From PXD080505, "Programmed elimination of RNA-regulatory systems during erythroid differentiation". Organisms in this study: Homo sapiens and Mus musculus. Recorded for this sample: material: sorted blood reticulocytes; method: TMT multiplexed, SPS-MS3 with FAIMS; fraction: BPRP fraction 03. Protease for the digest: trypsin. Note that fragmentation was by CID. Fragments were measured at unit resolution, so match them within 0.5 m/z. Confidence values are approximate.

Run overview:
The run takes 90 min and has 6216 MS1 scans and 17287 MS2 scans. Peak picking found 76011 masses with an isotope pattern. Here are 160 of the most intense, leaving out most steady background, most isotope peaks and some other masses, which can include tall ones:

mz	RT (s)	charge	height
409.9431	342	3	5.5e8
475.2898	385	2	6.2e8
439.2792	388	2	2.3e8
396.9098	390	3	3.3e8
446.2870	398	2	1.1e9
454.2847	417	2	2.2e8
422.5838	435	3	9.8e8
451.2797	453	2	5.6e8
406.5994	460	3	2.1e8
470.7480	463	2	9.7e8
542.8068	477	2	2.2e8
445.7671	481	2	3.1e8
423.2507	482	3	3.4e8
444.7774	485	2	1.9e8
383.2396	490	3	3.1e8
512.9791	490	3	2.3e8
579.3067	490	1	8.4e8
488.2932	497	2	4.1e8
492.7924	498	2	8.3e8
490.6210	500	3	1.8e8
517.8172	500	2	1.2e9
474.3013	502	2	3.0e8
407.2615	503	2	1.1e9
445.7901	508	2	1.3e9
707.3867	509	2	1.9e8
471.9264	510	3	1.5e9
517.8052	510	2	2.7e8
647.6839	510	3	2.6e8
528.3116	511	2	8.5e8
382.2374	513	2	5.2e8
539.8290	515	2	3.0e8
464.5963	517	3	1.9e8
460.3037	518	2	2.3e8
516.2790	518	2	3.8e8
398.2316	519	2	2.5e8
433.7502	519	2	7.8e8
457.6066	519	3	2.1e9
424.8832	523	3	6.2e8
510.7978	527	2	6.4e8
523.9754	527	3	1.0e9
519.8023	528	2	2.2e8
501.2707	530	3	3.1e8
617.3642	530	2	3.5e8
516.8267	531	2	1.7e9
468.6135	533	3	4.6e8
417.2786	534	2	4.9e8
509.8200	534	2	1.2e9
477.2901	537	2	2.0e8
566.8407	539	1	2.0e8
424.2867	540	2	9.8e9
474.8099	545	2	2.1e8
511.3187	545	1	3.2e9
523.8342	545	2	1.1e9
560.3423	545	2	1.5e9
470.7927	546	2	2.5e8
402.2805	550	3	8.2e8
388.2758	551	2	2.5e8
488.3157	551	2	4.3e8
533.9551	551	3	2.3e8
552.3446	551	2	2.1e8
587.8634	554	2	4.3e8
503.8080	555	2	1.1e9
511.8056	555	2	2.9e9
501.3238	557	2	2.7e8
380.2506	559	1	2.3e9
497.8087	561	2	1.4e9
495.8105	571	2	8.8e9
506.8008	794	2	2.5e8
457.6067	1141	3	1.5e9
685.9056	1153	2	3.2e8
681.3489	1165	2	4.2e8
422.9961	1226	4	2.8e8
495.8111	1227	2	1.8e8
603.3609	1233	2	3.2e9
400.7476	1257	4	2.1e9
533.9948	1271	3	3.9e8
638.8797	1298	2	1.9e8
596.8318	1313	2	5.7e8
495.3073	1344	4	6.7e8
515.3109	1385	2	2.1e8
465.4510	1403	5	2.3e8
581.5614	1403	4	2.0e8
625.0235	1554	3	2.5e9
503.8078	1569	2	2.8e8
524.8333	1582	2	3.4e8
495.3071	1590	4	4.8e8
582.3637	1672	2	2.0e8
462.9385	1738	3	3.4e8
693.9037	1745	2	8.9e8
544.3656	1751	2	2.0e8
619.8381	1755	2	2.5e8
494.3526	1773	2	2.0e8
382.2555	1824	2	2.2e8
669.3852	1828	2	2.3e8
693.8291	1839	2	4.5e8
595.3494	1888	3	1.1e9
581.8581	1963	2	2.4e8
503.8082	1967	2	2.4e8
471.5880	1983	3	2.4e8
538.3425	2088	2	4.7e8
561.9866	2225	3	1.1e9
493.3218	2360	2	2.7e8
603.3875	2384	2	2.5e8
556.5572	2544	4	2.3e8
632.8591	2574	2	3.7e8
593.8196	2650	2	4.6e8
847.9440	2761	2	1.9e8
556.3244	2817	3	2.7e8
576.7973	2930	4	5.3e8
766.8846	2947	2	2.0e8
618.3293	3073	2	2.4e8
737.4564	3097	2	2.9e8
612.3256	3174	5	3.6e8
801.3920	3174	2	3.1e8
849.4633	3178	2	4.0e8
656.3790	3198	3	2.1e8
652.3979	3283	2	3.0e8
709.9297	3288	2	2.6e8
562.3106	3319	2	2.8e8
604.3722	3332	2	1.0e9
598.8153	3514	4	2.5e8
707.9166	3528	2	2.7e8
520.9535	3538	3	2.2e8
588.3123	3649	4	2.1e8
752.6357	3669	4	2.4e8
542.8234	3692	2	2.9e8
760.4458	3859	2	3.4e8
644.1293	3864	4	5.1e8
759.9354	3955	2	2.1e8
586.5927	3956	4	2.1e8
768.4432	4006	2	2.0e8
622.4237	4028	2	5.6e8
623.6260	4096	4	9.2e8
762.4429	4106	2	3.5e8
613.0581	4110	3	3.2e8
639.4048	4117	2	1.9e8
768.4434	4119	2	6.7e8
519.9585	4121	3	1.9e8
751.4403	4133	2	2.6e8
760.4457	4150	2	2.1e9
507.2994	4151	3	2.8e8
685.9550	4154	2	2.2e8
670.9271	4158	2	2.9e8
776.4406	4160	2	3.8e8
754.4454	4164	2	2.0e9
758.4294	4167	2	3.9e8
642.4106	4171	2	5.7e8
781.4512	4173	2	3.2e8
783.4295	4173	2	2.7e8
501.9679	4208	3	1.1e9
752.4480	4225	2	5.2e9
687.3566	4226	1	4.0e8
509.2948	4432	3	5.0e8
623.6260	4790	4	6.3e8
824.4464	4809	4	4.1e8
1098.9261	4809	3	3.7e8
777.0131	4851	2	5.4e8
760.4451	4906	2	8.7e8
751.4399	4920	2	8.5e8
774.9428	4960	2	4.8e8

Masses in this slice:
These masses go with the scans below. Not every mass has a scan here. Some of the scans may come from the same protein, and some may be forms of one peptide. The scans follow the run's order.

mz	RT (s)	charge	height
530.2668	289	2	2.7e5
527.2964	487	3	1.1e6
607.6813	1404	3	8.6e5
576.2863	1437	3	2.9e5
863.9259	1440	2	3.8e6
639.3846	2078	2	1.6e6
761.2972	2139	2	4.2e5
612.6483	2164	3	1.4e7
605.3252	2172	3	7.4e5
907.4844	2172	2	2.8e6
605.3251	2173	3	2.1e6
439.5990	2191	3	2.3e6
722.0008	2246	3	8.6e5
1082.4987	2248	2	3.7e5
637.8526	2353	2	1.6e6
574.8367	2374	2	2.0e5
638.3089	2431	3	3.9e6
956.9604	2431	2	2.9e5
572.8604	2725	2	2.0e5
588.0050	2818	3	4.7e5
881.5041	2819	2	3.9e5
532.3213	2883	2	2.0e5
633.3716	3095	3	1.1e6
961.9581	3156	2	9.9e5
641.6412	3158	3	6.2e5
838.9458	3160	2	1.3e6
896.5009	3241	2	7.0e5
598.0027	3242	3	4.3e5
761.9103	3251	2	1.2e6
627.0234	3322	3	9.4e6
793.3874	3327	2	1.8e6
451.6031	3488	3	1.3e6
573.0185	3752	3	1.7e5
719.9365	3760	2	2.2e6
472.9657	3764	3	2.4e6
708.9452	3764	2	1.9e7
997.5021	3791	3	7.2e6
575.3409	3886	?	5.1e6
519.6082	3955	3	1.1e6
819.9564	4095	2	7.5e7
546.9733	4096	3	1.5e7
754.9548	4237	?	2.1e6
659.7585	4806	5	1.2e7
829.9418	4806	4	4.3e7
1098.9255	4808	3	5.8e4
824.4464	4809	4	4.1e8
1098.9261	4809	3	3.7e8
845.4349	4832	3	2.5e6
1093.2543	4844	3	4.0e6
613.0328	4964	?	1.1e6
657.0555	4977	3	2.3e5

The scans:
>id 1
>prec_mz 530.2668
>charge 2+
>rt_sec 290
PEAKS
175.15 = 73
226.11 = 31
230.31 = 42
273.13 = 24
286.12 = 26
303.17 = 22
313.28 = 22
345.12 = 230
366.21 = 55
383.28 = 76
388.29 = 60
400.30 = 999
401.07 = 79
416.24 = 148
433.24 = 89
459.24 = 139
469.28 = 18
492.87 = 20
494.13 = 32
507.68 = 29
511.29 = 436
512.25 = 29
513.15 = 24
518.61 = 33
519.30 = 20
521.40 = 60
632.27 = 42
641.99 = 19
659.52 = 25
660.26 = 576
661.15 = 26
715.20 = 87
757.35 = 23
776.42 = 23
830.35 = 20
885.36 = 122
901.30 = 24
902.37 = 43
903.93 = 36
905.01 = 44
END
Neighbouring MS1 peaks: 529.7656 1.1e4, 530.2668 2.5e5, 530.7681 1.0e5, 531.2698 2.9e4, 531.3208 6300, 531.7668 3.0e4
Proposed peptide: (tmt)-DADEPQR (0.95)
Protein: Galactokinase (Galk1, Q9R0N0)
Marked peaks: 175.15 (y1); 286.12 (y2-NH3); 303.17 (y2); 345.12 (b1); 383.28 (y3-NH3); 388.29 (a2); 400.30 (y3); 416.24 (b2); 521.40 (prec-H2O 2+); 632.27 (a4); 660.26 (b4); 661.15 (b4 13C); 715.20 (y6); 757.35 (b5); 885.36 (b6)

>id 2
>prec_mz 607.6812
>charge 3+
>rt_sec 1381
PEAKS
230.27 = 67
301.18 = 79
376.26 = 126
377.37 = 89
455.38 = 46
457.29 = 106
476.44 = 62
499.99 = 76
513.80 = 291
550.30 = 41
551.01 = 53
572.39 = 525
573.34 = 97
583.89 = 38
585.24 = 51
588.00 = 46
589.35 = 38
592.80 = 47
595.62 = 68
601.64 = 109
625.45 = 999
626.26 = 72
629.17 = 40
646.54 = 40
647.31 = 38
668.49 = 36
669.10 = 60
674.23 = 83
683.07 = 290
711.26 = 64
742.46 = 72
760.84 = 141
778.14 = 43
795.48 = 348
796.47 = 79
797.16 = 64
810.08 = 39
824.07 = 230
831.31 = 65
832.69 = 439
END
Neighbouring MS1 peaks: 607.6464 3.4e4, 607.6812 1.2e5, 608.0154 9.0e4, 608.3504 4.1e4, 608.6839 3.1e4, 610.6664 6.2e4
Proposed peptide: (tmt)-AVGN(deam)GIQRPLGAPGQR (0.98)
Protein: BRCA2 and CDKN1A-interacting protein (Bccip, Q9CWI3)
Marked peaks: 301.18 (b1); 457.29 (y4 or b3); 476.44 (y9 2+); 513.80 (b8 2+); 572.39 (b4); 573.34 (b4 13C); 585.24 (y6); 601.64 (prec-H2O 3+); 625.45 (y12 2+); 683.07 (y13 2+ or b12 2+); 742.46 (b6); 760.84 (y15 2+); 795.48 (y8); 796.47 (y8 13C); 824.07 (b15 2+)

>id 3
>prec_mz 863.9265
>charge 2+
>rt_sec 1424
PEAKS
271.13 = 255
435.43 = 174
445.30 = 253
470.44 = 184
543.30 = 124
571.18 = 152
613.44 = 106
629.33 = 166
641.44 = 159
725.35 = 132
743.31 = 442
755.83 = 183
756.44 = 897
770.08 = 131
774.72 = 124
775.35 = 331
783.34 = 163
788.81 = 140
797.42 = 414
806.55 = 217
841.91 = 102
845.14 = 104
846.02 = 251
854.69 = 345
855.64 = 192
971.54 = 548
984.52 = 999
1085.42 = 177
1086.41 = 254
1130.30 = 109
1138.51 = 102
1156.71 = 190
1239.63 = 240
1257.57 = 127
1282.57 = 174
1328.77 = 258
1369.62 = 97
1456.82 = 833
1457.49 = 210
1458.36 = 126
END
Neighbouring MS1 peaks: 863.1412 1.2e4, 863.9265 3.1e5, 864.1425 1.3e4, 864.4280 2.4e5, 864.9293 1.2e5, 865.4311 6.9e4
Proposed peptide: (tmt)-QSPVDIDTATAQHD (0.99)
Protein: Carbonic anhydrase 2 (Ca2, P00920)
Marked peaks: 271.13 (y2); 445.30 (b2); 470.44 (y4); 571.18 (y5); 613.44 (a4); 641.44 (b4); 725.35 (y7-H2O); 743.31 (y7); 756.44 (b5); 797.42 (b13 2+); 854.69 (prec-H2O 2+); 971.54 (y9); 984.52 (b7); 1085.42 (b8); 1086.41 (y10); 1138.51 (b9-H2O); 1156.71 (b9); 1239.63 (b10-H2O); 1257.57 (b10); 1282.57 (y12); 1328.77 (b11); 1369.62 (y13); 1456.82 (b12)

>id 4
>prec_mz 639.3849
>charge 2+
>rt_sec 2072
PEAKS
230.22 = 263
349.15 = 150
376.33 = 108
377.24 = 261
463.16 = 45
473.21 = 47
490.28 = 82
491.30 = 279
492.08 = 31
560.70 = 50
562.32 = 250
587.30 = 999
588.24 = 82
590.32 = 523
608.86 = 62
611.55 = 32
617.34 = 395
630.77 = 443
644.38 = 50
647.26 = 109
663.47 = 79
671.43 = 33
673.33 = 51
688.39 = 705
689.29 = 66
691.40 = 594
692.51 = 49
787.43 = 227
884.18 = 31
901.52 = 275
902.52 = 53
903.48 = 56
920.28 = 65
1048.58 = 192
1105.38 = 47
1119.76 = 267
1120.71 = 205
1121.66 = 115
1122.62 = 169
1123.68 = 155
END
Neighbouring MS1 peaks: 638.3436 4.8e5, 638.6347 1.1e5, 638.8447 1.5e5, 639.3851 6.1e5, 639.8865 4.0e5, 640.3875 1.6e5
Proposed peptide: (tmt)-FNVTPNK(tmt) (0.99)
Protein: Nuclear receptor coactivator 7 (Ncoa7, Q6DFV7)
Marked peaks: 349.15 (a1); 376.33 (y1); 377.24 (b1); 463.16 (a2); 473.21 (b2-H2O); 490.28 (y2); 491.30 (b2); 562.32 (a3); 587.30 (y3); 588.24 (y3 13C); 590.32 (b3); 630.77 (prec-H2O 2+); 663.47 (a4); 671.43 (y4-NH3); 673.33 (b4-H2O); 688.39 (y4); 689.29 (y4 13C); 691.40 (b4); 692.51 (b4 13C); 787.43 (y5); 901.52 (y6); 902.52 (b6)

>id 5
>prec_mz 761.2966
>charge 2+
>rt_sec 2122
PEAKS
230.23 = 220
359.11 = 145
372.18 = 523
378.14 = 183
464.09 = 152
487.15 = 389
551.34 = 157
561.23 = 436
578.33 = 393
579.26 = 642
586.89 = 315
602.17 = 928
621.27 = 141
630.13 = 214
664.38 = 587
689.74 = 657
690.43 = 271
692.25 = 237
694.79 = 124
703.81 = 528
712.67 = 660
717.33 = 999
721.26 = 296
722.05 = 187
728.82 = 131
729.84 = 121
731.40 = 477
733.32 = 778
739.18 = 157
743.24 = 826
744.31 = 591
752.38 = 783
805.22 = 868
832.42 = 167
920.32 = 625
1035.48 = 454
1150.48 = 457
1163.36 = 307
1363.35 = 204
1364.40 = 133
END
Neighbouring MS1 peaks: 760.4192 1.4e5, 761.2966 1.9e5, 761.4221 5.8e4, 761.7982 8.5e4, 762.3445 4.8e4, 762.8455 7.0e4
Proposed peptide: not identified

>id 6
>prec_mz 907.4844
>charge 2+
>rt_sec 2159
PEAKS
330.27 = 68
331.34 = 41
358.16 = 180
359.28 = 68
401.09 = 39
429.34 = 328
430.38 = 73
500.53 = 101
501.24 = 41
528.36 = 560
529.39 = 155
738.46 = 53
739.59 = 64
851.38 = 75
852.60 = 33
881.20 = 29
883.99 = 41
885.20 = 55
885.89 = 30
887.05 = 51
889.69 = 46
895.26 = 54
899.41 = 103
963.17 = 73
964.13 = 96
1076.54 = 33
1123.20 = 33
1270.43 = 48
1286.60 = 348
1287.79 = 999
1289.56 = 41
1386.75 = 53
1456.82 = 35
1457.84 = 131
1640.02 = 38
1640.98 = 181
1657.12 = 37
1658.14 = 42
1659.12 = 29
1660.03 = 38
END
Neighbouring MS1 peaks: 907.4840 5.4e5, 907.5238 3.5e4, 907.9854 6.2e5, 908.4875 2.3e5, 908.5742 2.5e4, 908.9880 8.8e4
Proposed peptide: (tmt)-QAVPLIGSQANSEDR (0.99)
Protein: Cyclin-dependent kinase inhibitor 1B (Cdkn1b, P46414)
Marked peaks: 330.27 (a1); 358.16 (b1); 429.34 (b2); 430.38 (b2 13C); 500.53 (a3); 528.36 (b3); 529.39 (b3 13C); 738.46 (b5); 851.38 (b6); 899.41 (prec-NH3 2+); 1076.54 (y10); 1286.60 (y12); 1456.82 (y14); 1640.02 (b14)

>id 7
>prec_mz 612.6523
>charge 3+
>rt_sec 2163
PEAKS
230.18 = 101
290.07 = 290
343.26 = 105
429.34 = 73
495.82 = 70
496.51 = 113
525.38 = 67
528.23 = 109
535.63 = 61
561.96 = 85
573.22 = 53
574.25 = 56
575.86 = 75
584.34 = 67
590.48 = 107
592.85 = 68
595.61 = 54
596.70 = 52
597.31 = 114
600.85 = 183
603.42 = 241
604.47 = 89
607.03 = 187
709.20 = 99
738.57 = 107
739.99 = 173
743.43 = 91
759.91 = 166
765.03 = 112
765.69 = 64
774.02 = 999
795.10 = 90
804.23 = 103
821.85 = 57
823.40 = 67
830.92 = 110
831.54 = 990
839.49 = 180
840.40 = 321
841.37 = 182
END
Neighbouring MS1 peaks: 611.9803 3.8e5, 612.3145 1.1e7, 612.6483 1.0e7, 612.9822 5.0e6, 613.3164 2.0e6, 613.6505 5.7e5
Proposed peptide: (tmt)-QAVPLIGSQANSEDR, carrying a sodium ion in place of a proton (+21.982 Da) at an undetermined site (0.40) / anything else (0.60)
Protein: Cyclin-dependent kinase inhibitor 1B (Cdkn1b, P46414), if the peptide is right
Marked peaks: 290.07 (y2); 429.34 (b2); 528.23 (y4); 738.57 (b5); 739.99 (y14 2+); 765.03 (b13-H2O 2+); 774.02 (b13 2+); 831.54 (b14 2+)

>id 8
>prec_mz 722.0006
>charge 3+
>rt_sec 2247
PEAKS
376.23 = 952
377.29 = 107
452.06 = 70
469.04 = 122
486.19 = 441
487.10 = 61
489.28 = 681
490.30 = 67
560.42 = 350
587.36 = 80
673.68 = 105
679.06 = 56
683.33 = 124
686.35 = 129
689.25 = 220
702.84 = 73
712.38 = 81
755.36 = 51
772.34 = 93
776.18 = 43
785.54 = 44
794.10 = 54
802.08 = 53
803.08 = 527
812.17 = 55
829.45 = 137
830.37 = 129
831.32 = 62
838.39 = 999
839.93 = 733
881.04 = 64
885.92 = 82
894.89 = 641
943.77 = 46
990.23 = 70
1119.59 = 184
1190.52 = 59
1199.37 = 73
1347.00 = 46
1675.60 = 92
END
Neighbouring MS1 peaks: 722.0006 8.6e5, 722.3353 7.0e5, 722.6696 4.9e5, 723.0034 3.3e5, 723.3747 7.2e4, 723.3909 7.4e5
Proposed peptide: NENGAPEDEENFEEAIK(tmt) (0.99)
Protein: NEDD8-activating enzyme E1 regulatory subunit (Nae1, Q8VBW6)
Marked peaks: 376.23 (y1); 377.29 (y1 13C); 469.04 (b5-NH3); 486.19 (b5); 487.10 (b5 13C); 489.28 (y2); 490.30 (y2 13C); 560.42 (y3); 673.68 (b12 2+); 689.25 (y4); 712.38 (b7); 803.08 (b14 2+); 829.45 (b15-H2O 2+); 838.39 (b15 2+); 839.93 (y12 2+); 885.92 (b16-H2O 2+); 894.89 (b16 2+); 1190.52 (y8-H2O); 1199.37 (b11); 1675.60 (b15)

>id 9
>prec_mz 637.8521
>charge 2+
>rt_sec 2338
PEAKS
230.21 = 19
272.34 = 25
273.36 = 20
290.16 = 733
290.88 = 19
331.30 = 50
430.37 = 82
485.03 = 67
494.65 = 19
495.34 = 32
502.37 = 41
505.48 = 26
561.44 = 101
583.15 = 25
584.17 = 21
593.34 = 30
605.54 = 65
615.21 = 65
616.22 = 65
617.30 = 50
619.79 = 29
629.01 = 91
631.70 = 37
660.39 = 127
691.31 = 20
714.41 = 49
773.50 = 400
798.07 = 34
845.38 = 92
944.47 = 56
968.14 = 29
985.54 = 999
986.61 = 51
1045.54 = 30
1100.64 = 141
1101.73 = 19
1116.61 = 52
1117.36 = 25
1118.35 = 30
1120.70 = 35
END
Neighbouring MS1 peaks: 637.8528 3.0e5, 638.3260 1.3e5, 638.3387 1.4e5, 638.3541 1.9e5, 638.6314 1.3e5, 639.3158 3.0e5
Proposed peptide: (tmt)-TVMVIPDDR (0.99)
Protein: BRCA2 and CDKN1A-interacting protein (Bccip, Q9CWI3)
Marked peaks: 290.16 (y2); 331.30 (b1); 430.37 (b2); 502.37 (y4); 561.44 (b3); 615.21 (y5); 629.01 (prec-H2O 2+); 660.39 (b4); 714.41 (y6); 773.50 (b5); 845.38 (y7); 944.47 (y8); 985.54 (b7); 986.61 (b7 13C); 1100.64 (b8); 1101.73 (b8 13C)

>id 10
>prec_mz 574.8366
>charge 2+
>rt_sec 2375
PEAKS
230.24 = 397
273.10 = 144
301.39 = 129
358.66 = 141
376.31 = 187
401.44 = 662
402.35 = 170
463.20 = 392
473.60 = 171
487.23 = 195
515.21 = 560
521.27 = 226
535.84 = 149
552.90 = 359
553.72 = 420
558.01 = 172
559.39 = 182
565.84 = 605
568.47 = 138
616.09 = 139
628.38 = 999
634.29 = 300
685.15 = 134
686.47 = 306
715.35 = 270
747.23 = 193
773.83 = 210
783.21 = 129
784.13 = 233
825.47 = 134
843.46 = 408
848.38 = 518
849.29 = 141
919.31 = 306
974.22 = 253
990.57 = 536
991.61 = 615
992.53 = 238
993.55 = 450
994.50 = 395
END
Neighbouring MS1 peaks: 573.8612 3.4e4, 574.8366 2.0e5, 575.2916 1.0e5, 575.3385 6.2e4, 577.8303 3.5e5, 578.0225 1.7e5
Proposed peptide: (tmt)-ATLLSQMR (0.99)
Protein: Pericentrin (Pcnt, P48725)
Marked peaks: 273.10 (a1); 487.23 (a3); 515.21 (b3); 521.27 (y4); 565.84 (prec-H2O 2+); 628.38 (b4); 634.29 (y5); 715.35 (b5); 747.23 (y6); 825.47 (b6-H2O); 843.46 (b6); 848.38 (y7); 849.29 (y7 13C)

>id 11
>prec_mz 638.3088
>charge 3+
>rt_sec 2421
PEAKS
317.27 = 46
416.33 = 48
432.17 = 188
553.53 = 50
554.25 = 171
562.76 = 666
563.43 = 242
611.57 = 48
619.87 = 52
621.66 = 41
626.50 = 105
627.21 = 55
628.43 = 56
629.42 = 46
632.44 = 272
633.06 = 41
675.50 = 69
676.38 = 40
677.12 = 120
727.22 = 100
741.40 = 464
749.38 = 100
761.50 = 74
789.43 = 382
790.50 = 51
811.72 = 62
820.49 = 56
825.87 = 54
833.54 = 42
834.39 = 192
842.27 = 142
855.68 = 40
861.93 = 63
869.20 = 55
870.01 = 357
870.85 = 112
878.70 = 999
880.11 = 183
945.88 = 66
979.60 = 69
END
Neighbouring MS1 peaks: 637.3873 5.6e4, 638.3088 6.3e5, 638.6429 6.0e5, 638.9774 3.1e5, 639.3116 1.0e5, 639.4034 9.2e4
Proposed peptide: (tmt)-SVFPEQANNNEWAR, carrying a sodium ion in place of a proton (+21.982 Da) at an undetermined site (0.90)
Protein: 26S proteasome non-ATPase regulatory subunit 3 (Psmd3, P14685)
Marked peaks: 317.27 (b1); 416.33 (b2); 432.17 (y3); 554.25 (b8-H2O 2+ or b8-NH3 2+); 562.76 (b8 2+); 563.43 (b3); 619.87 (b9 2+); 675.50 (y5); 676.38 (y5 13C); 677.12 (b10 2+); 741.40 (b11 2+); 749.38 (y12 2+); 789.43 (y6); 790.50 (y6 13C); 834.39 (b12 2+); 870.01 (b13 2+)

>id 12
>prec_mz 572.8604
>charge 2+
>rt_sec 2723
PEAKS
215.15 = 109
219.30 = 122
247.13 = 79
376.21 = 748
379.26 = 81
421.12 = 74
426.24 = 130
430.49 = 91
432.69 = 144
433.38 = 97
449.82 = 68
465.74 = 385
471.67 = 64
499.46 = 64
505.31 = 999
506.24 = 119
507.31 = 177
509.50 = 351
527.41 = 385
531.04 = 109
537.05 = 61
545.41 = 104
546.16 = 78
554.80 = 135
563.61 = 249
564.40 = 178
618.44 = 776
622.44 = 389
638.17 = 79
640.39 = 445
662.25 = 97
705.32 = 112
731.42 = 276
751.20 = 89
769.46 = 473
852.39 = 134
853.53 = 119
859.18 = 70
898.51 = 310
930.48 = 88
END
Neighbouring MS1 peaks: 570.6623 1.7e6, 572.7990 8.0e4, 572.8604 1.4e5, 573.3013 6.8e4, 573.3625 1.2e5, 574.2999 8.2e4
Proposed peptide: TIAQLIEK(tmt) (0.99)
Protein: Protein CIP2A (Cip2a, Q8BWY9)
Marked peaks: 215.15 (b2); 376.21 (y1); 430.49 (y5 2+); 465.74 (y6 2+); 499.46 (a5); 505.31 (y2); 506.24 (y2 13C); 527.41 (b5); 618.44 (y3); 622.44 (b6-H2O); 640.39 (b6); 731.42 (y4); 769.46 (b7); 930.48 (y6)

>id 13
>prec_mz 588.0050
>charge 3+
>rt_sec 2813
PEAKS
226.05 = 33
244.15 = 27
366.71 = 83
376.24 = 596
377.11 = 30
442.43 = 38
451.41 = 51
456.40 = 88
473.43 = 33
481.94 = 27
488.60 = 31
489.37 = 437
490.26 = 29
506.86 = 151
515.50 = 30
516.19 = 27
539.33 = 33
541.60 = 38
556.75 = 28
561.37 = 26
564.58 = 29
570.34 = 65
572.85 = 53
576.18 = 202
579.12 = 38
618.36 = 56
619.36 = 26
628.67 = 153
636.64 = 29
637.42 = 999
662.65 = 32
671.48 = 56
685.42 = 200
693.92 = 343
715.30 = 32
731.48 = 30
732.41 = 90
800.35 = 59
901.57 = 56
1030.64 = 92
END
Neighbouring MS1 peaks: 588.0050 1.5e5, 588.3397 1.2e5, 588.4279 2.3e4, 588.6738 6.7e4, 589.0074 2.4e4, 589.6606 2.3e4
Proposed peptide: (tmt)-LITQDTENELK(tmt) (0.99)
Protein: Signal transducer and activator of transcription 5A (Stat5a, P42230) (or a close relative)
Marked peaks: 366.71 (y4 2+); 376.24 (y1); 377.11 (y1 13C); 442.43 (b6-H2O 2+); 451.41 (b6 2+); 456.40 (b2); 481.94 (y6 2+); 489.37 (y2); 490.26 (y2 13C); 506.86 (b7-H2O 2+); 572.85 (b8 2+); 618.36 (y3); 619.36 (y3 13C); 628.67 (b9-H2O 2+ or b9-NH3 2+); 637.42 (b9 2+); 685.42 (b4); 693.92 (b10 2+); 732.41 (y4); 800.35 (b5); 901.57 (b6); 1030.64 (b7)

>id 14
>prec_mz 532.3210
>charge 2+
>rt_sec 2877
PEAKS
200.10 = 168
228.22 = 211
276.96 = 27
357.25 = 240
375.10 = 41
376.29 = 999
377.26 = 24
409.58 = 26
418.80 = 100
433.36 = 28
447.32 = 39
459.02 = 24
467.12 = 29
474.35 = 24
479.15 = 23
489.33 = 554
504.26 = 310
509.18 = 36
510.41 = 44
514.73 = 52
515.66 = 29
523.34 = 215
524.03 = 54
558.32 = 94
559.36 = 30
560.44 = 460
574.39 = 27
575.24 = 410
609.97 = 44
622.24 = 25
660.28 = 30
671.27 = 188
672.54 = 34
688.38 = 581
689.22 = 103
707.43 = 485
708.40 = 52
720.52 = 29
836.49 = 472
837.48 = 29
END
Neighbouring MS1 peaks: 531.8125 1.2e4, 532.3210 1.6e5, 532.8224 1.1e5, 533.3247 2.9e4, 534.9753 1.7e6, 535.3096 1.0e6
Proposed peptide: NIEFALK(tmt) (0.99)
Protein: E3 ubiquitin-protein ligase HERC2 (Herc2, Q4U2R1)
Marked peaks: 200.10 (a2); 228.22 (b2); 357.25 (b3); 376.29 (y1); 377.26 (y1 13C); 418.80 (y5 2+); 489.33 (y2); 504.26 (b4); 523.34 (prec-H2O 2+); 558.32 (b5-NH3); 559.36 (b5-NH3 13C); 560.44 (y3); 575.24 (b5); 671.27 (b6-NH3); 688.38 (b6); 689.22 (b6 13C); 707.43 (y4); 708.40 (y4 13C); 836.49 (y5); 837.48 (y5 13C)

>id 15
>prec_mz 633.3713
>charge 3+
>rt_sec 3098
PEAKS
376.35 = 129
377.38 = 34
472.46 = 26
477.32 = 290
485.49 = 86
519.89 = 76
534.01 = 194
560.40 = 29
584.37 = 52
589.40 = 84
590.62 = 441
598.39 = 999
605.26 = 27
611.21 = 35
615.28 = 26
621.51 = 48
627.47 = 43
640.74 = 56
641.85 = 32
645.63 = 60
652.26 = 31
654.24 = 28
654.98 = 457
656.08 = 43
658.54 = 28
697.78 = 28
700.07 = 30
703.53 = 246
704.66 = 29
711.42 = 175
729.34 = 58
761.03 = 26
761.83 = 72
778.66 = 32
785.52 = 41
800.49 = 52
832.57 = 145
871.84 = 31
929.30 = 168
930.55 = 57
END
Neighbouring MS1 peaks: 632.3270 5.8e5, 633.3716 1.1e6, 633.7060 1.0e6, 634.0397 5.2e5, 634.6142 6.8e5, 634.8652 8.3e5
Proposed peptide: (tmt)-LESVAAEHEILTK(tmt) (0.99)
Protein: Protein CIP2A (Cip2a, Q8BWY9)
Marked peaks: 376.35 (y1); 377.38 (y1 13C); 472.46 (b2); 477.32 (y2); 485.49 (y6 2+); 534.01 (b8 2+); 589.40 (b9-H2O 2+); 590.62 (y3); 598.39 (b9 2+); 654.98 (b10 2+); 658.54 (b4); 703.53 (y4); 704.66 (y4 13C); 711.42 (b11 2+ or b5-H2O); 778.66 (y12 2+); 800.49 (b6); 832.57 (y5)

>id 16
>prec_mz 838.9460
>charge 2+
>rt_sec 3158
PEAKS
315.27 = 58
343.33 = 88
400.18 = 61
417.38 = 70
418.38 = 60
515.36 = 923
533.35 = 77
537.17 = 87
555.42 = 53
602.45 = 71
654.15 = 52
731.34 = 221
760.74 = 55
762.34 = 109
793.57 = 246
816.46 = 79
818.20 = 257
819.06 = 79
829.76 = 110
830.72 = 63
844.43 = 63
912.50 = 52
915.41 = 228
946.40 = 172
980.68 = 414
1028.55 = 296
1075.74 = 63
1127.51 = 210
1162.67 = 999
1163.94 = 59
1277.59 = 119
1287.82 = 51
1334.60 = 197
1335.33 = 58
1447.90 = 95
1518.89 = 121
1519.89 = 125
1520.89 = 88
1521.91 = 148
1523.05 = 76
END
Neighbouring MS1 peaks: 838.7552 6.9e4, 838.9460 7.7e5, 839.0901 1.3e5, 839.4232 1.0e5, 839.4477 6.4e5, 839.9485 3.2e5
Proposed peptide: (tmt)-LGDSELALVC(cam)SQR (0.99)
Protein: WD repeat-containing protein 91 (Wdr91, Q7TMQ7)
Marked peaks: 315.27 (a1); 343.33 (b1); 400.18 (b2); 417.38 (y7 2+); 515.36 (b3); 533.35 (y4-NH3); 602.45 (b4); 731.34 (b5); 762.34 (y6); 829.76 (prec-H2O 2+); 844.43 (b6); 915.41 (b7); 946.40 (y8); 1028.55 (b8); 1075.74 (y9); 1127.51 (b9); 1162.67 (y10); 1277.59 (y11); 1287.82 (b10); 1334.60 (y12)

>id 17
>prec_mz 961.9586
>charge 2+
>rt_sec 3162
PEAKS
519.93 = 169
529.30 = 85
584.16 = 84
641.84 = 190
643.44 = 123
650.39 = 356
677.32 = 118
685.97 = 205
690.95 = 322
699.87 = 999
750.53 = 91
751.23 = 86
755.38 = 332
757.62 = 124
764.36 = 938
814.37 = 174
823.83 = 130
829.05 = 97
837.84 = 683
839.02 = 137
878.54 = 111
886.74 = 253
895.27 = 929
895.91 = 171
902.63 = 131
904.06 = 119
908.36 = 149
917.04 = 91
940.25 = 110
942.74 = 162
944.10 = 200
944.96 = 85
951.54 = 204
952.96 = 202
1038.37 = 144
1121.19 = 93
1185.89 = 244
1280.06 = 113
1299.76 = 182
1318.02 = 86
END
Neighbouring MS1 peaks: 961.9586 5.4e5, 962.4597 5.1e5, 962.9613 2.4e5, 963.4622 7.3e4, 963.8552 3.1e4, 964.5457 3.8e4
Proposed peptide: (tmt)-SIVNNGHSFNVEFDD (0.99)
Protein: Carbonic anhydrase 2 (Ca2, P00920)
Marked peaks: 519.93 (b8 2+); 529.30 (b3); 643.44 (b4); 650.39 (b10 2+); 699.87 (b11 2+); 757.62 (b5); 764.36 (b12 2+); 814.37 (b6); 837.84 (b13 2+); 951.54 (b7); 952.96 (prec-H2O 2+); 1299.76 (b10)

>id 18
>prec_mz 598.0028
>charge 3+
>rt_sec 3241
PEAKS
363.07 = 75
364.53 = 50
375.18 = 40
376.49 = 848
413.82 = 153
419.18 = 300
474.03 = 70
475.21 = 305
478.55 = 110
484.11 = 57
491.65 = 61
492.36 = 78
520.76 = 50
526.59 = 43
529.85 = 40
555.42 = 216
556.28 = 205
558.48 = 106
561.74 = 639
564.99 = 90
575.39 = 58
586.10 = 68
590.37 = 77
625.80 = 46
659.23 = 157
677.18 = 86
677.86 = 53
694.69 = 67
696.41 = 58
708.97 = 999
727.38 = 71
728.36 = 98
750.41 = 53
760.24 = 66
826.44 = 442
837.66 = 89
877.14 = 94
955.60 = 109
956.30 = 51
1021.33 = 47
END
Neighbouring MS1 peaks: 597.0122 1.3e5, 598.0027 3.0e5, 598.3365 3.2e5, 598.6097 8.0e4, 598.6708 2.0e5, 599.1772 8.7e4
Proposed peptide: (tmt)-VLIDGVEC(cam)SDVK(tmt) (0.99)
Protein: Phosphofurin acidic cluster sorting protein 2 (Pacs2, Q3V3Q7)
Marked peaks: 376.49 (y1); 413.82 (b6 2+); 419.18 (y5 2+); 475.21 (y2); 478.55 (b7 2+); 555.42 (b3); 558.48 (b8 2+); 561.74 (y8 2+); 590.37 (y3); 659.23 (b10 2+); 677.18 (y4); 708.97 (b11 2+); 727.38 (b5); 826.44 (b6); 837.66 (y5); 955.60 (b7)

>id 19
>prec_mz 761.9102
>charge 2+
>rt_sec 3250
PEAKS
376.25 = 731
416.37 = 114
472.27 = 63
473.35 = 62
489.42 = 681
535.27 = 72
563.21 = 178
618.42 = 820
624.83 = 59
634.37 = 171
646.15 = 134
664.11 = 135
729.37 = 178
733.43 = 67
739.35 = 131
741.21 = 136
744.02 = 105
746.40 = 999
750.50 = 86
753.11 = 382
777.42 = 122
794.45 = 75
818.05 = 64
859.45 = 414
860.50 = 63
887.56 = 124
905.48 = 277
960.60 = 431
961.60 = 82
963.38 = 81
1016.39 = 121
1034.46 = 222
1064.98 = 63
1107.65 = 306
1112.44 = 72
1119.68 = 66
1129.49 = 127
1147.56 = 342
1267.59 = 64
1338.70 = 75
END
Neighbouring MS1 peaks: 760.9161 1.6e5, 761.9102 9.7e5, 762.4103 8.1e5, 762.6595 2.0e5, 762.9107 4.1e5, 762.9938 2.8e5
Proposed peptide: SPAC(cam)FTLQELK(tmt) (0.99)
Protein: Ran GTPase-activating protein 1 (Rangap1, P46061)
Marked peaks: 376.25 (y1); 489.42 (y2); 535.27 (a5); 563.21 (b5); 618.42 (y3); 634.37 (y8 2+); 729.37 (y4-NH3); 746.40 (y4); 753.11 (prec-H2O 2+); 777.42 (b7); 859.45 (y5); 860.50 (y5 13C); 905.48 (b8); 960.60 (y6); 961.60 (y6 13C); 1016.39 (b9-H2O); 1034.46 (b9); 1107.65 (y7); 1119.68 (a10); 1129.49 (b10-H2O); 1147.56 (b10); 1267.59 (y8); 1338.70 (y9)

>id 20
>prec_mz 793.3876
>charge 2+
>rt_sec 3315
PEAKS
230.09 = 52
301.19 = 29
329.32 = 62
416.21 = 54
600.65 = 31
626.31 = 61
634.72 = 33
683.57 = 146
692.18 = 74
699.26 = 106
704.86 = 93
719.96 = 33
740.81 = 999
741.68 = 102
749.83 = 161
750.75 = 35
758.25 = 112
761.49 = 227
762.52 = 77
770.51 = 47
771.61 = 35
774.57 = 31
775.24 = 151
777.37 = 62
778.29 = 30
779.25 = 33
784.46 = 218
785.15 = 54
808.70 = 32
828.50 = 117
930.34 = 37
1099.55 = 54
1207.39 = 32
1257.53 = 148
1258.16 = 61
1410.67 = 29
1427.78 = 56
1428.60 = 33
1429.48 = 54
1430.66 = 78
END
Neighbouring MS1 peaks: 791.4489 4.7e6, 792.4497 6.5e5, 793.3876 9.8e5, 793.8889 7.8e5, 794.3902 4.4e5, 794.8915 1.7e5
Proposed peptide: (tmt)-VSAIVEQSWNDS with a sodium ion in place of a proton (+21.982 Da) (unlocalised) (0.90)
Protein: Ubiquitin-conjugating enzyme E2 B (Ube2b, P63147)
Marked peaks: 301.19 (a1); 329.32 (b1); 416.21 (b2); 699.26 (b5); 758.25 (y6); 784.46 (prec-H2O 2+); 828.50 (b6); 1099.55 (y9); 1257.53 (y11)

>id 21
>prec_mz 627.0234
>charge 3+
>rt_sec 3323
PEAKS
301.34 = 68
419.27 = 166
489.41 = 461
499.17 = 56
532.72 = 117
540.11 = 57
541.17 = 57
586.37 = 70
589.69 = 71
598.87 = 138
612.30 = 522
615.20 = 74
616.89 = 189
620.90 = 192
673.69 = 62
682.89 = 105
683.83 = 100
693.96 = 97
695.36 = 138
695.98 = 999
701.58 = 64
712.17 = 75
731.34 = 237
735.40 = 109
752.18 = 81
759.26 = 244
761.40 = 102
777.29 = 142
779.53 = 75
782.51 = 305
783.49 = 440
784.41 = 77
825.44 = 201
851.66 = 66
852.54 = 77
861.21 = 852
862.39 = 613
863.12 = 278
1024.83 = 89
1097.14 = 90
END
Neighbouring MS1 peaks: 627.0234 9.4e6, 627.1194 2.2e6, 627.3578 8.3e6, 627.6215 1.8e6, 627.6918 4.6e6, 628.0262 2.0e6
Proposed peptide: (tmt)-STPAITLENPDIK(tmt) + a sodium ion in place of a proton (+21.982 Da) (site open) (0.90)
Protein: NADH-cytochrome b5 reductase 3 (Cyb5r3, Q9DCN2)
Marked peaks: 419.27 (y5 2+); 489.41 (y2); 540.11 (y7 2+); 586.37 (b4); 682.89 (y10 2+); 695.98 (b11 2+); 731.34 (y11 2+)

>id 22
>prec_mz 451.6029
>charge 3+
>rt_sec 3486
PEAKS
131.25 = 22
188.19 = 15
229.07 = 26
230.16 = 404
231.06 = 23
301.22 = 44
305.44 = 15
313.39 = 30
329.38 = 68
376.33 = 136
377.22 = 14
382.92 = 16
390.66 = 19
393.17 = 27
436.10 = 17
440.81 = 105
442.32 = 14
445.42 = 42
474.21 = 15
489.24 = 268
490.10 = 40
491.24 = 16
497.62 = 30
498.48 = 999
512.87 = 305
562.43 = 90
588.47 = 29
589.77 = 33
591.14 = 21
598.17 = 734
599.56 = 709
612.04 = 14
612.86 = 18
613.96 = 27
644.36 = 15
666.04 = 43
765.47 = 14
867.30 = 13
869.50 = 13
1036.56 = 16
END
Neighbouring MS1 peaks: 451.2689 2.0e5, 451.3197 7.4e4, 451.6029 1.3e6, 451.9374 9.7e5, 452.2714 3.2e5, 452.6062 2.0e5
Proposed peptide: not identified

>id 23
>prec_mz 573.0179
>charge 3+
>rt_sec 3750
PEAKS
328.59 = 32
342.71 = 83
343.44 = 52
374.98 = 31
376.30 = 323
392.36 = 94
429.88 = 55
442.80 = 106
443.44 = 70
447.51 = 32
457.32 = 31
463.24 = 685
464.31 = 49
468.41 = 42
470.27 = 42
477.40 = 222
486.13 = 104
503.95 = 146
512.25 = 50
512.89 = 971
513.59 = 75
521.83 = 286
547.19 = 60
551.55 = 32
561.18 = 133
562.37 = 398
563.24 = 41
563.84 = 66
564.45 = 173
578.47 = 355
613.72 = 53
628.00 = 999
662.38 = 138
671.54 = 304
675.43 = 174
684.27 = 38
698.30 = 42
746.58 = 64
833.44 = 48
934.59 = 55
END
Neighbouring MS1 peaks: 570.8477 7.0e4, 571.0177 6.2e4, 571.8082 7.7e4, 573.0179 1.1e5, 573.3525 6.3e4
Proposed peptide: (tmt)-FLGHVTSALVSK(tmt) (0.99)
Protein: Globin d1 (Hbq1b, Q3U0A6)
Marked peaks: 342.71 (b4 2+); 376.30 (y1); 392.36 (b5 2+); 442.80 (b6 2+); 463.24 (y2); 464.31 (y2 13C); 477.40 (b7-H2O 2+); 486.13 (b7 2+); 512.89 (b8-H2O 2+); 521.83 (b8 2+); 547.19 (b3); 562.37 (y3); 563.24 (y3 13C); 578.47 (b9 2+); 628.00 (b10 2+); 671.54 (b11 2+); 675.43 (y4); 684.27 (b4); 746.58 (y5); 833.44 (y6); 934.59 (y7)

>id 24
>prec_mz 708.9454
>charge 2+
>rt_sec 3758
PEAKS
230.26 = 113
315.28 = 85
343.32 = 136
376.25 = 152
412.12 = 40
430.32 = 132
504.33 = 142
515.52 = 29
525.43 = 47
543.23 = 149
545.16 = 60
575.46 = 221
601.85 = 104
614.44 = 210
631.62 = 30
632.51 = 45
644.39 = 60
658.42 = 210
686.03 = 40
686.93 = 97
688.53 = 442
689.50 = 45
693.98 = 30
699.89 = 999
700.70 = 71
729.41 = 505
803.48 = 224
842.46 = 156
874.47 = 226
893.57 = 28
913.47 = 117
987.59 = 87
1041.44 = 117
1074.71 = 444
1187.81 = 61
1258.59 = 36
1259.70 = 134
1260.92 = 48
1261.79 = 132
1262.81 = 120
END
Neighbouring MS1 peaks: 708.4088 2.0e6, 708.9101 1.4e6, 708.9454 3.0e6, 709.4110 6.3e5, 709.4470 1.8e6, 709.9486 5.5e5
Proposed peptide: (tmt)-ISLADIAQK(tmt) (0.99)
Protein: 26S proteasome non-ATPase regulatory subunit 3 (Psmd3, P14685)
Marked peaks: 315.28 (a1); 343.32 (b1); 376.25 (y1); 412.12 (b2-H2O); 430.32 (b2); 504.33 (y2); 515.52 (a3); 525.43 (b3-H2O); 543.23 (b3); 575.46 (y3); 614.44 (b4); 688.53 (y4); 689.50 (y4 13C); 699.89 (prec-H2O 2+); 729.41 (b5); 803.48 (y5); 842.46 (b6); 874.47 (y6); 913.47 (b7); 987.59 (y7); 1041.44 (b8); 1074.71 (y8)

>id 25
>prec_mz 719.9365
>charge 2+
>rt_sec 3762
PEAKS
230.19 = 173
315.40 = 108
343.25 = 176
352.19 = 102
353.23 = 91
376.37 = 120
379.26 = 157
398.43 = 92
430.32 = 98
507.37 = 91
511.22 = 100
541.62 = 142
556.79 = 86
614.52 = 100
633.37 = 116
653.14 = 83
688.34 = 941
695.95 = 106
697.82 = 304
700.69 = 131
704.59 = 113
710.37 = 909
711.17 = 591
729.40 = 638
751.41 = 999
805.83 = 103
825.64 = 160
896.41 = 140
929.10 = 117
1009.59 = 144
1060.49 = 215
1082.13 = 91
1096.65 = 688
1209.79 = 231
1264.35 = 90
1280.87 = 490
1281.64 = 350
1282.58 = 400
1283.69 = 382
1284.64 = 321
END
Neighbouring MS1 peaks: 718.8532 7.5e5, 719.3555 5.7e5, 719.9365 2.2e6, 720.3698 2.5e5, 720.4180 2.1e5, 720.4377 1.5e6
Compared with scan 24, this peptide measures about 21.98 Da heavier. Recurring here: that scan's b1, b2, b4, y1 and y4. Moved by the same mass: that scan's b5 to 751.41, y5 to 825.64, y6 to 896.41, y7 to 1009.59, y8 to 1096.65.
Proposed peptide: (tmt)-ISLADIAQK(tmt) and a sodium ion in place of a proton (+21.982 Da), position not fixed by the fragments (0.90)
Protein: 26S proteasome non-ATPase regulatory subunit 3 (Psmd3, P14685)
Marked peaks: 315.40 (a1); 343.25 (b1); 376.37 (y1); 430.32 (b2); 614.52 (b4); 688.34 (y4); 751.41 (b5); 825.64 (y5); 896.41 (y6); 1009.59 (y7); 1096.65 (y8)

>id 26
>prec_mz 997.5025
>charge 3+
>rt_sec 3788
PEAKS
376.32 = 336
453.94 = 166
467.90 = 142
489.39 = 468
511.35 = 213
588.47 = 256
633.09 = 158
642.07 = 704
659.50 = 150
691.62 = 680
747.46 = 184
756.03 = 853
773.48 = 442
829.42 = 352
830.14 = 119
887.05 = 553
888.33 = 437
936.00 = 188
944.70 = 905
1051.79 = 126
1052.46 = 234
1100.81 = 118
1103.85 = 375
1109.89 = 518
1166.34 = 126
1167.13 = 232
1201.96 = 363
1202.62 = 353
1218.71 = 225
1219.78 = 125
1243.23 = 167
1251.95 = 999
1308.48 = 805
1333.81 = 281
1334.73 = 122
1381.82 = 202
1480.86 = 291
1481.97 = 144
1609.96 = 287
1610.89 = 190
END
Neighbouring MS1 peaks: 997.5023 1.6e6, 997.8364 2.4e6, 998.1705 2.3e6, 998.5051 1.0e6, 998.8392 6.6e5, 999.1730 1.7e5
Proposed peptide: (tmt)-SIVN(-nh3)NGHSFNVEFDDSQDNAVLK(tmt) (0.35) / (tmt)-SIVNN(-nh3)GHSFNVEFDDSQDNAVLK(tmt) (0.35) / anything else (0.30)
The fragments leave the site open.
Protein: Carbonic anhydrase 2 (Ca2, P00920), if the peptide is right
Marked peaks, assuming the first: 376.32 (y1); 467.90 (b7 2+); 489.39 (y2); 511.35 (b3-H2O or b8 2+); 588.47 (y3); 633.09 (b10-H2O 2+); 642.07 (b10 2+); 659.50 (y4); 691.62 (b11 2+); 756.03 (b12 2+); 773.48 (y5); 829.42 (b13 2+); 887.05 (b14 2+); 888.33 (y6); 944.70 (b15 2+); 1052.46 (b17 2+); 1100.81 (b18-H2O 2+); 1103.85 (y8); 1109.89 (b18 2+); 1166.34 (b19 2+); 1201.96 (b20 2+); 1218.71 (y9); 1219.78 (y9 13C); 1251.95 (b21 2+); 1308.48 (b22 2+); 1333.81 (y10); 1334.73 (y10 13C); 1381.82 (b11); 1480.86 (y11); 1481.97 (y11 13C); 1609.96 (y12); 1610.89 (y12 13C)

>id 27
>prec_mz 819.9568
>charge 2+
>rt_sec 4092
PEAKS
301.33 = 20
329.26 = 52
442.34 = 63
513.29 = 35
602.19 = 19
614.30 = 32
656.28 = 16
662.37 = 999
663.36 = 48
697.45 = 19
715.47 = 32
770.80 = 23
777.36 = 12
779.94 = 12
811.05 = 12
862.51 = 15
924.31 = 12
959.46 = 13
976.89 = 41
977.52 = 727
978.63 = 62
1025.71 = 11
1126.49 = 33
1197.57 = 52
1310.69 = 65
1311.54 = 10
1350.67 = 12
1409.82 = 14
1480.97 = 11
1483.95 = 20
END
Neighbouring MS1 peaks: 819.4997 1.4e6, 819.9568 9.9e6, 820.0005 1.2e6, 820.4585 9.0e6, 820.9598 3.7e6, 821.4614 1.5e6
Proposed peptide: (tmt)-VLATTFDPYLGGR (0.99)
Protein: Heat shock 70 kDa protein 4L (Hspa4l, P48722)
Marked peaks: 329.26 (b1); 442.34 (b2); 614.30 (b4); 662.37 (y6); 663.36 (y6 13C); 697.45 (b5-H2O); 715.47 (b5); 862.51 (b6); 977.52 (b7); 978.63 (b7 13C); 1126.49 (y10); 1197.57 (y11); 1310.69 (y12); 1311.54 (y12 13C)

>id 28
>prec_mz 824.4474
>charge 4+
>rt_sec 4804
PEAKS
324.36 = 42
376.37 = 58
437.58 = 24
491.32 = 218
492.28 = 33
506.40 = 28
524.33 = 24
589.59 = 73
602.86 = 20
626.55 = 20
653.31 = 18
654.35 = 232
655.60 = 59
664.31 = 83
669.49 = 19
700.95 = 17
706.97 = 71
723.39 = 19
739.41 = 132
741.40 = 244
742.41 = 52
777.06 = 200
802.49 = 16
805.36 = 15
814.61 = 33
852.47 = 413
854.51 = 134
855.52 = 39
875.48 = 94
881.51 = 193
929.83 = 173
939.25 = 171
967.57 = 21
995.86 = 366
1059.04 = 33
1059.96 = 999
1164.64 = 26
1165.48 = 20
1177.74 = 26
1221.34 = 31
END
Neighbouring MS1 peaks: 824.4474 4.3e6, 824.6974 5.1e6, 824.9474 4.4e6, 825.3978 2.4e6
Proposed peptide: (tmt)-QSPVDIDTATAQHDPALQPLLISYDK(tmt) (0.90)
Protein: Carbonic anhydrase 2 (Ca2, P00920)
Marked peaks: 376.37 (y1); 491.32 (y2); 492.28 (y2 13C); 524.33 (b3-H2O); 589.59 (y8 2+); 654.35 (y3); 739.41 (b5-NH3); 741.40 (y4); 742.41 (y4 13C); 852.47 (b6-NH3); 854.51 (y5); 855.52 (y5 13C); 939.25 (b16 2+); 967.57 (y6); 995.86 (b17 2+); 1059.96 (b18 2+); 1164.64 (b20 2+); 1177.74 (y8); 1221.34 (b21 2+)

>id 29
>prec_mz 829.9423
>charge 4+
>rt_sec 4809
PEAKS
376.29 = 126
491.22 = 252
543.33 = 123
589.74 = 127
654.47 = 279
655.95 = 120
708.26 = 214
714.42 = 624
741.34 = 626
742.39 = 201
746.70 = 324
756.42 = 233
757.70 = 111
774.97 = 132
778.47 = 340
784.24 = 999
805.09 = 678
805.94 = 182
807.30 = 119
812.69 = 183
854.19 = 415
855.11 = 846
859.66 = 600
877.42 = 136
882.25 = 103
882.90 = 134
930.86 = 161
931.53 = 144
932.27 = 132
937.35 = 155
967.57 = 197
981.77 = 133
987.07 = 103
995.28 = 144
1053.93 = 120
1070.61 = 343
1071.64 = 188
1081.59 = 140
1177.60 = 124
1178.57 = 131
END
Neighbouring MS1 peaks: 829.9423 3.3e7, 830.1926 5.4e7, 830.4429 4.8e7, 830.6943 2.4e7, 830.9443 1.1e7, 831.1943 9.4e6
Proposed peptide: not identified

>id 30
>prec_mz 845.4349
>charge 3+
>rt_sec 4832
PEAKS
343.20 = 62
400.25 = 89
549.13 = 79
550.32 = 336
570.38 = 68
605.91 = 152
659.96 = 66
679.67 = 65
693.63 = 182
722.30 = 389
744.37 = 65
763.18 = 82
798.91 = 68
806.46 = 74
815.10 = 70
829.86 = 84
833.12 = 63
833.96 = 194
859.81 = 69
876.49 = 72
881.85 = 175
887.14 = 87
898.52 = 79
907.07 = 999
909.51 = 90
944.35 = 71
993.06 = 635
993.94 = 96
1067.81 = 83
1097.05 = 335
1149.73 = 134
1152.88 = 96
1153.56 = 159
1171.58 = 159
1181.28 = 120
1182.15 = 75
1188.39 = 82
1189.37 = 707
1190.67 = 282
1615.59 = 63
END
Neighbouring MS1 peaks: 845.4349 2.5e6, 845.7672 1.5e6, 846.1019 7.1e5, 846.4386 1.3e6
Proposed peptide: (tmt)-IGNFTIQNVFPQSDGDSSK(tmt) + a sodium ion in place of a proton (+21.982 Da) (site open) (0.40) / anything else (0.60)
Protein: Heat shock 70 kDa protein 4L (Hspa4l, P48722), if the peptide is right
Marked peaks: 343.20 (b1); 400.25 (b2); 550.32 (y3); 659.96 (y10 2+); 722.30 (y5); 744.37 (b5-H2O); 887.14 (y14 2+); 907.07 (b14 2+); 993.06 (b16 2+); 1067.81 (y17 2+); 1153.56 (y9-H2O); 1171.58 (y9)

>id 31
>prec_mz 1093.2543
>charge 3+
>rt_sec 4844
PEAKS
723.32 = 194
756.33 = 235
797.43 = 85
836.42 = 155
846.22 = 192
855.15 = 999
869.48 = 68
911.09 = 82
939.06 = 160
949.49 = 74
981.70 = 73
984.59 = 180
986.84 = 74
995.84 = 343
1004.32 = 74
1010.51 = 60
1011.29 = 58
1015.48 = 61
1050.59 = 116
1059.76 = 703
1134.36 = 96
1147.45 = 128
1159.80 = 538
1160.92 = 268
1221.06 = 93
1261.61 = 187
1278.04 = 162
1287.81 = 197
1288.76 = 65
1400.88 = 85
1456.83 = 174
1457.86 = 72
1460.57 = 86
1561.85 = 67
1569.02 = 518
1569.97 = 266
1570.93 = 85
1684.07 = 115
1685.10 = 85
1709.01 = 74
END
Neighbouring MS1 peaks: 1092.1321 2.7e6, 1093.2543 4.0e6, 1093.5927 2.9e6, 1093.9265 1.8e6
Proposed peptide: not identified

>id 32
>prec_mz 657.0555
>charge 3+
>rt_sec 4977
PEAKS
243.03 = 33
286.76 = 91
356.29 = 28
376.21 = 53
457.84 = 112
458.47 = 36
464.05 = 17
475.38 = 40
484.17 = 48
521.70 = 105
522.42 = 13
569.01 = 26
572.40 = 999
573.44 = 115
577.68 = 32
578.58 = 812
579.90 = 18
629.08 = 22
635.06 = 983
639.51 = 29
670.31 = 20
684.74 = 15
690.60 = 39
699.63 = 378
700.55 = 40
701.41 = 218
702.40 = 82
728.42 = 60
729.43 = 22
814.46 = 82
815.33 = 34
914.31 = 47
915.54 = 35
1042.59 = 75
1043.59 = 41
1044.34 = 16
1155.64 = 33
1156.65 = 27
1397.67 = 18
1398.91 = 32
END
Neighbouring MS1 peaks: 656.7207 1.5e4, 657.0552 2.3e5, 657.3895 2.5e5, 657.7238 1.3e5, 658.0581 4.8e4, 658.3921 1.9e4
Proposed peptide: (tmt)-GVNDLWQILEPVK(tmt) (0.99)
Protein: Flap endonuclease GEN homolog 1 (Gen1, Q8BMI4)
Marked peaks: 286.76 (y3 2+); 376.21 (y1); 457.84 (b6 2+); 475.38 (y2); 521.70 (b7 2+); 572.40 (y3); 573.44 (y3 13C); 578.58 (b8 2+); 635.06 (b9 2+); 690.60 (b10-H2O 2+); 699.63 (b10 2+); 701.41 (y4); 702.40 (y4 13C); 728.42 (b5); 729.43 (b5 13C); 814.46 (y5); 815.33 (y5 13C); 1042.59 (b7); 1043.59 (b7 13C); 1155.64 (b8); 1156.65 (b8 13C); 1397.67 (b10)

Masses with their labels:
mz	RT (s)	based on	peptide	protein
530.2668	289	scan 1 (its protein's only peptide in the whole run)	(tmt)-DADEPQR	Galk1 (rests on one peptide)
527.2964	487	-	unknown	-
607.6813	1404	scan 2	(tmt)-AVGN(deam)GIQRPLGAPGQR	Bccip
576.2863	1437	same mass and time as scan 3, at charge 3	(tmt)-QSPVDIDTATAQHD	Ca2
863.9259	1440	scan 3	(tmt)-QSPVDIDTATAQHD	Ca2
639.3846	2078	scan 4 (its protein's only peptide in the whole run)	(tmt)-FNVTPNK(tmt)	Ncoa7 (rests on one peptide)
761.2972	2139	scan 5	unknown	-
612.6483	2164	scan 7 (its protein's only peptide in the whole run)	(tmt)-QAVPLIGSQANSEDR and a sodium ion in place of a proton (+21.982 Da), position not fixed by the fragments (only a guess)	Cdkn1b, if the peptide is right (rests on one peptide)
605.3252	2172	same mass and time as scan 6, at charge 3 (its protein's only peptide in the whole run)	(tmt)-QAVPLIGSQANSEDR	Cdkn1b (rests on one peptide)
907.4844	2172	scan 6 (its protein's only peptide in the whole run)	(tmt)-QAVPLIGSQANSEDR	Cdkn1b (rests on one peptide)
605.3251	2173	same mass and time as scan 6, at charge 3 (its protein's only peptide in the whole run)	(tmt)-QAVPLIGSQANSEDR	Cdkn1b (rests on one peptide)
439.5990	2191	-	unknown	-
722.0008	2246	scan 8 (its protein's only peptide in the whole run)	NENGAPEDEENFEEAIK(tmt)	Nae1 (rests on one peptide)
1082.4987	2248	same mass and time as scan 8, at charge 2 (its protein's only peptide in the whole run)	NENGAPEDEENFEEAIK(tmt)	Nae1 (rests on one peptide)
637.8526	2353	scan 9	(tmt)-TVMVIPDDR	Bccip
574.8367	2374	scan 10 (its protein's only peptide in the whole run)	(tmt)-ATLLSQMR	Pcnt (rests on one peptide)
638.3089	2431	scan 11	(tmt)-SVFPEQANNNEWAR, carrying a sodium ion in place of a proton (+21.982 Da) at an undetermined site	Psmd3
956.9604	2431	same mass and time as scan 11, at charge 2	(tmt)-SVFPEQANNNEWAR with a sodium ion in place of a proton (+21.982 Da) (unlocalised)	Psmd3
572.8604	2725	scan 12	TIAQLIEK(tmt)	Cip2a
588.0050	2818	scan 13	(tmt)-LITQDTENELK(tmt)	Stat5a (or a close relative)
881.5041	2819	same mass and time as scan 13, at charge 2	(tmt)-LITQDTENELK(tmt)	Stat5a (or a close relative)
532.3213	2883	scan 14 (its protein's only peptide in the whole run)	NIEFALK(tmt)	Herc2 (rests on one peptide)
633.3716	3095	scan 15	(tmt)-LESVAAEHEILTK(tmt)	Cip2a
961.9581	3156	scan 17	(tmt)-SIVNNGHSFNVEFDD	Ca2
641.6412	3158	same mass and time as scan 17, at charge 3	(tmt)-SIVNNGHSFNVEFDD	Ca2
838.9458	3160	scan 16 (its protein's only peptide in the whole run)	(tmt)-LGDSELALVC(cam)SQR	Wdr91 (rests on one peptide)
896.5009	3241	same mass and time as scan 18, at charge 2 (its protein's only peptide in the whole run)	(tmt)-VLIDGVEC(cam)SDVK(tmt)	Pacs2 (rests on one peptide)
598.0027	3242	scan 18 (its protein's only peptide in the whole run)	(tmt)-VLIDGVEC(cam)SDVK(tmt)	Pacs2 (rests on one peptide)
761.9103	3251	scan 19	SPAC(cam)FTLQELK(tmt)	Rangap1
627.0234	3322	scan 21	(tmt)-STPAITLENPDIK(tmt) + a sodium ion in place of a proton (+21.982 Da) (site open)	Cyb5r3
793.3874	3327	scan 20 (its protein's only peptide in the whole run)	(tmt)-VSAIVEQSWNDS plus a sodium ion in place of a proton (+21.982 Da), site not determined	Ube2b (rests on one peptide)
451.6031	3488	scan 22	unknown	-
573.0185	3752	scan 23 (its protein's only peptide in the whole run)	(tmt)-FLGHVTSALVSK(tmt)	Hbq1b (rests on one peptide)
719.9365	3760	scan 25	(tmt)-ISLADIAQK(tmt) plus a sodium ion in place of a proton (+21.982 Da), site not determined	Psmd3
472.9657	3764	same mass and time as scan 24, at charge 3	(tmt)-ISLADIAQK(tmt)	Psmd3
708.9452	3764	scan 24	(tmt)-ISLADIAQK(tmt)	Psmd3
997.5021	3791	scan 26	(tmt)-SIVN(-nh3)NGHSFNVEFDDSQDNAVLK(tmt) (only a guess)	Ca2, if the peptide is right
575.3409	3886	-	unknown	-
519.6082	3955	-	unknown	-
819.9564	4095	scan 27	(tmt)-VLATTFDPYLGGR	Hspa4l
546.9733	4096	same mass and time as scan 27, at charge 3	(tmt)-VLATTFDPYLGGR	Hspa4l
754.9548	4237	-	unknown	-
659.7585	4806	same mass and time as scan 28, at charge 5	(tmt)-QSPVDIDTATAQHDPALQPLLISYDK(tmt)	Ca2
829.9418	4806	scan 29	unknown	-
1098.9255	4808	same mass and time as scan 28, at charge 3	(tmt)-QSPVDIDTATAQHDPALQPLLISYDK(tmt)	Ca2
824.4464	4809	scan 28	(tmt)-QSPVDIDTATAQHDPALQPLLISYDK(tmt)	Ca2
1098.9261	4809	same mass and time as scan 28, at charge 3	(tmt)-QSPVDIDTATAQHDPALQPLLISYDK(tmt)	Ca2
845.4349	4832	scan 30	(tmt)-IGNFTIQNVFPQSDGDSSK(tmt) with a sodium ion in place of a proton (+21.982 Da); the site is not settled (only a guess)	Hspa4l, if the peptide is right
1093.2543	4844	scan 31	unknown	-
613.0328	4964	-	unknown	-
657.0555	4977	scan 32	(tmt)-GVNDLWQILEPVK(tmt)	Gen1

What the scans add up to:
- Scans 2 and 9: 2 peptides of BRCA2 and CDKN1A-interacting protein (Bccip, Q9CWI3). These scans cover residues 9-24 and 294-302 of its 316 residues.
- Scans 3, 17 and 28: 3 peptides of Carbonic anhydrase 2 (Ca2, P00920). These scans cover residues 28-53 and 58-72 of its 260 residues. Scan 26 may belong here too.
- Scans 11, 24 and 25: 2 peptides of 26S proteasome non-ATPase regulatory subunit 3 (Psmd3, P14685). These scans cover residues 270-283 and 413-421 of its 530 residues.
- Scans 12 and 15: 2 peptides of Protein CIP2A (Cip2a, Q8BWY9). These scans cover residues 719-731 and 778-785 of its 907 residues.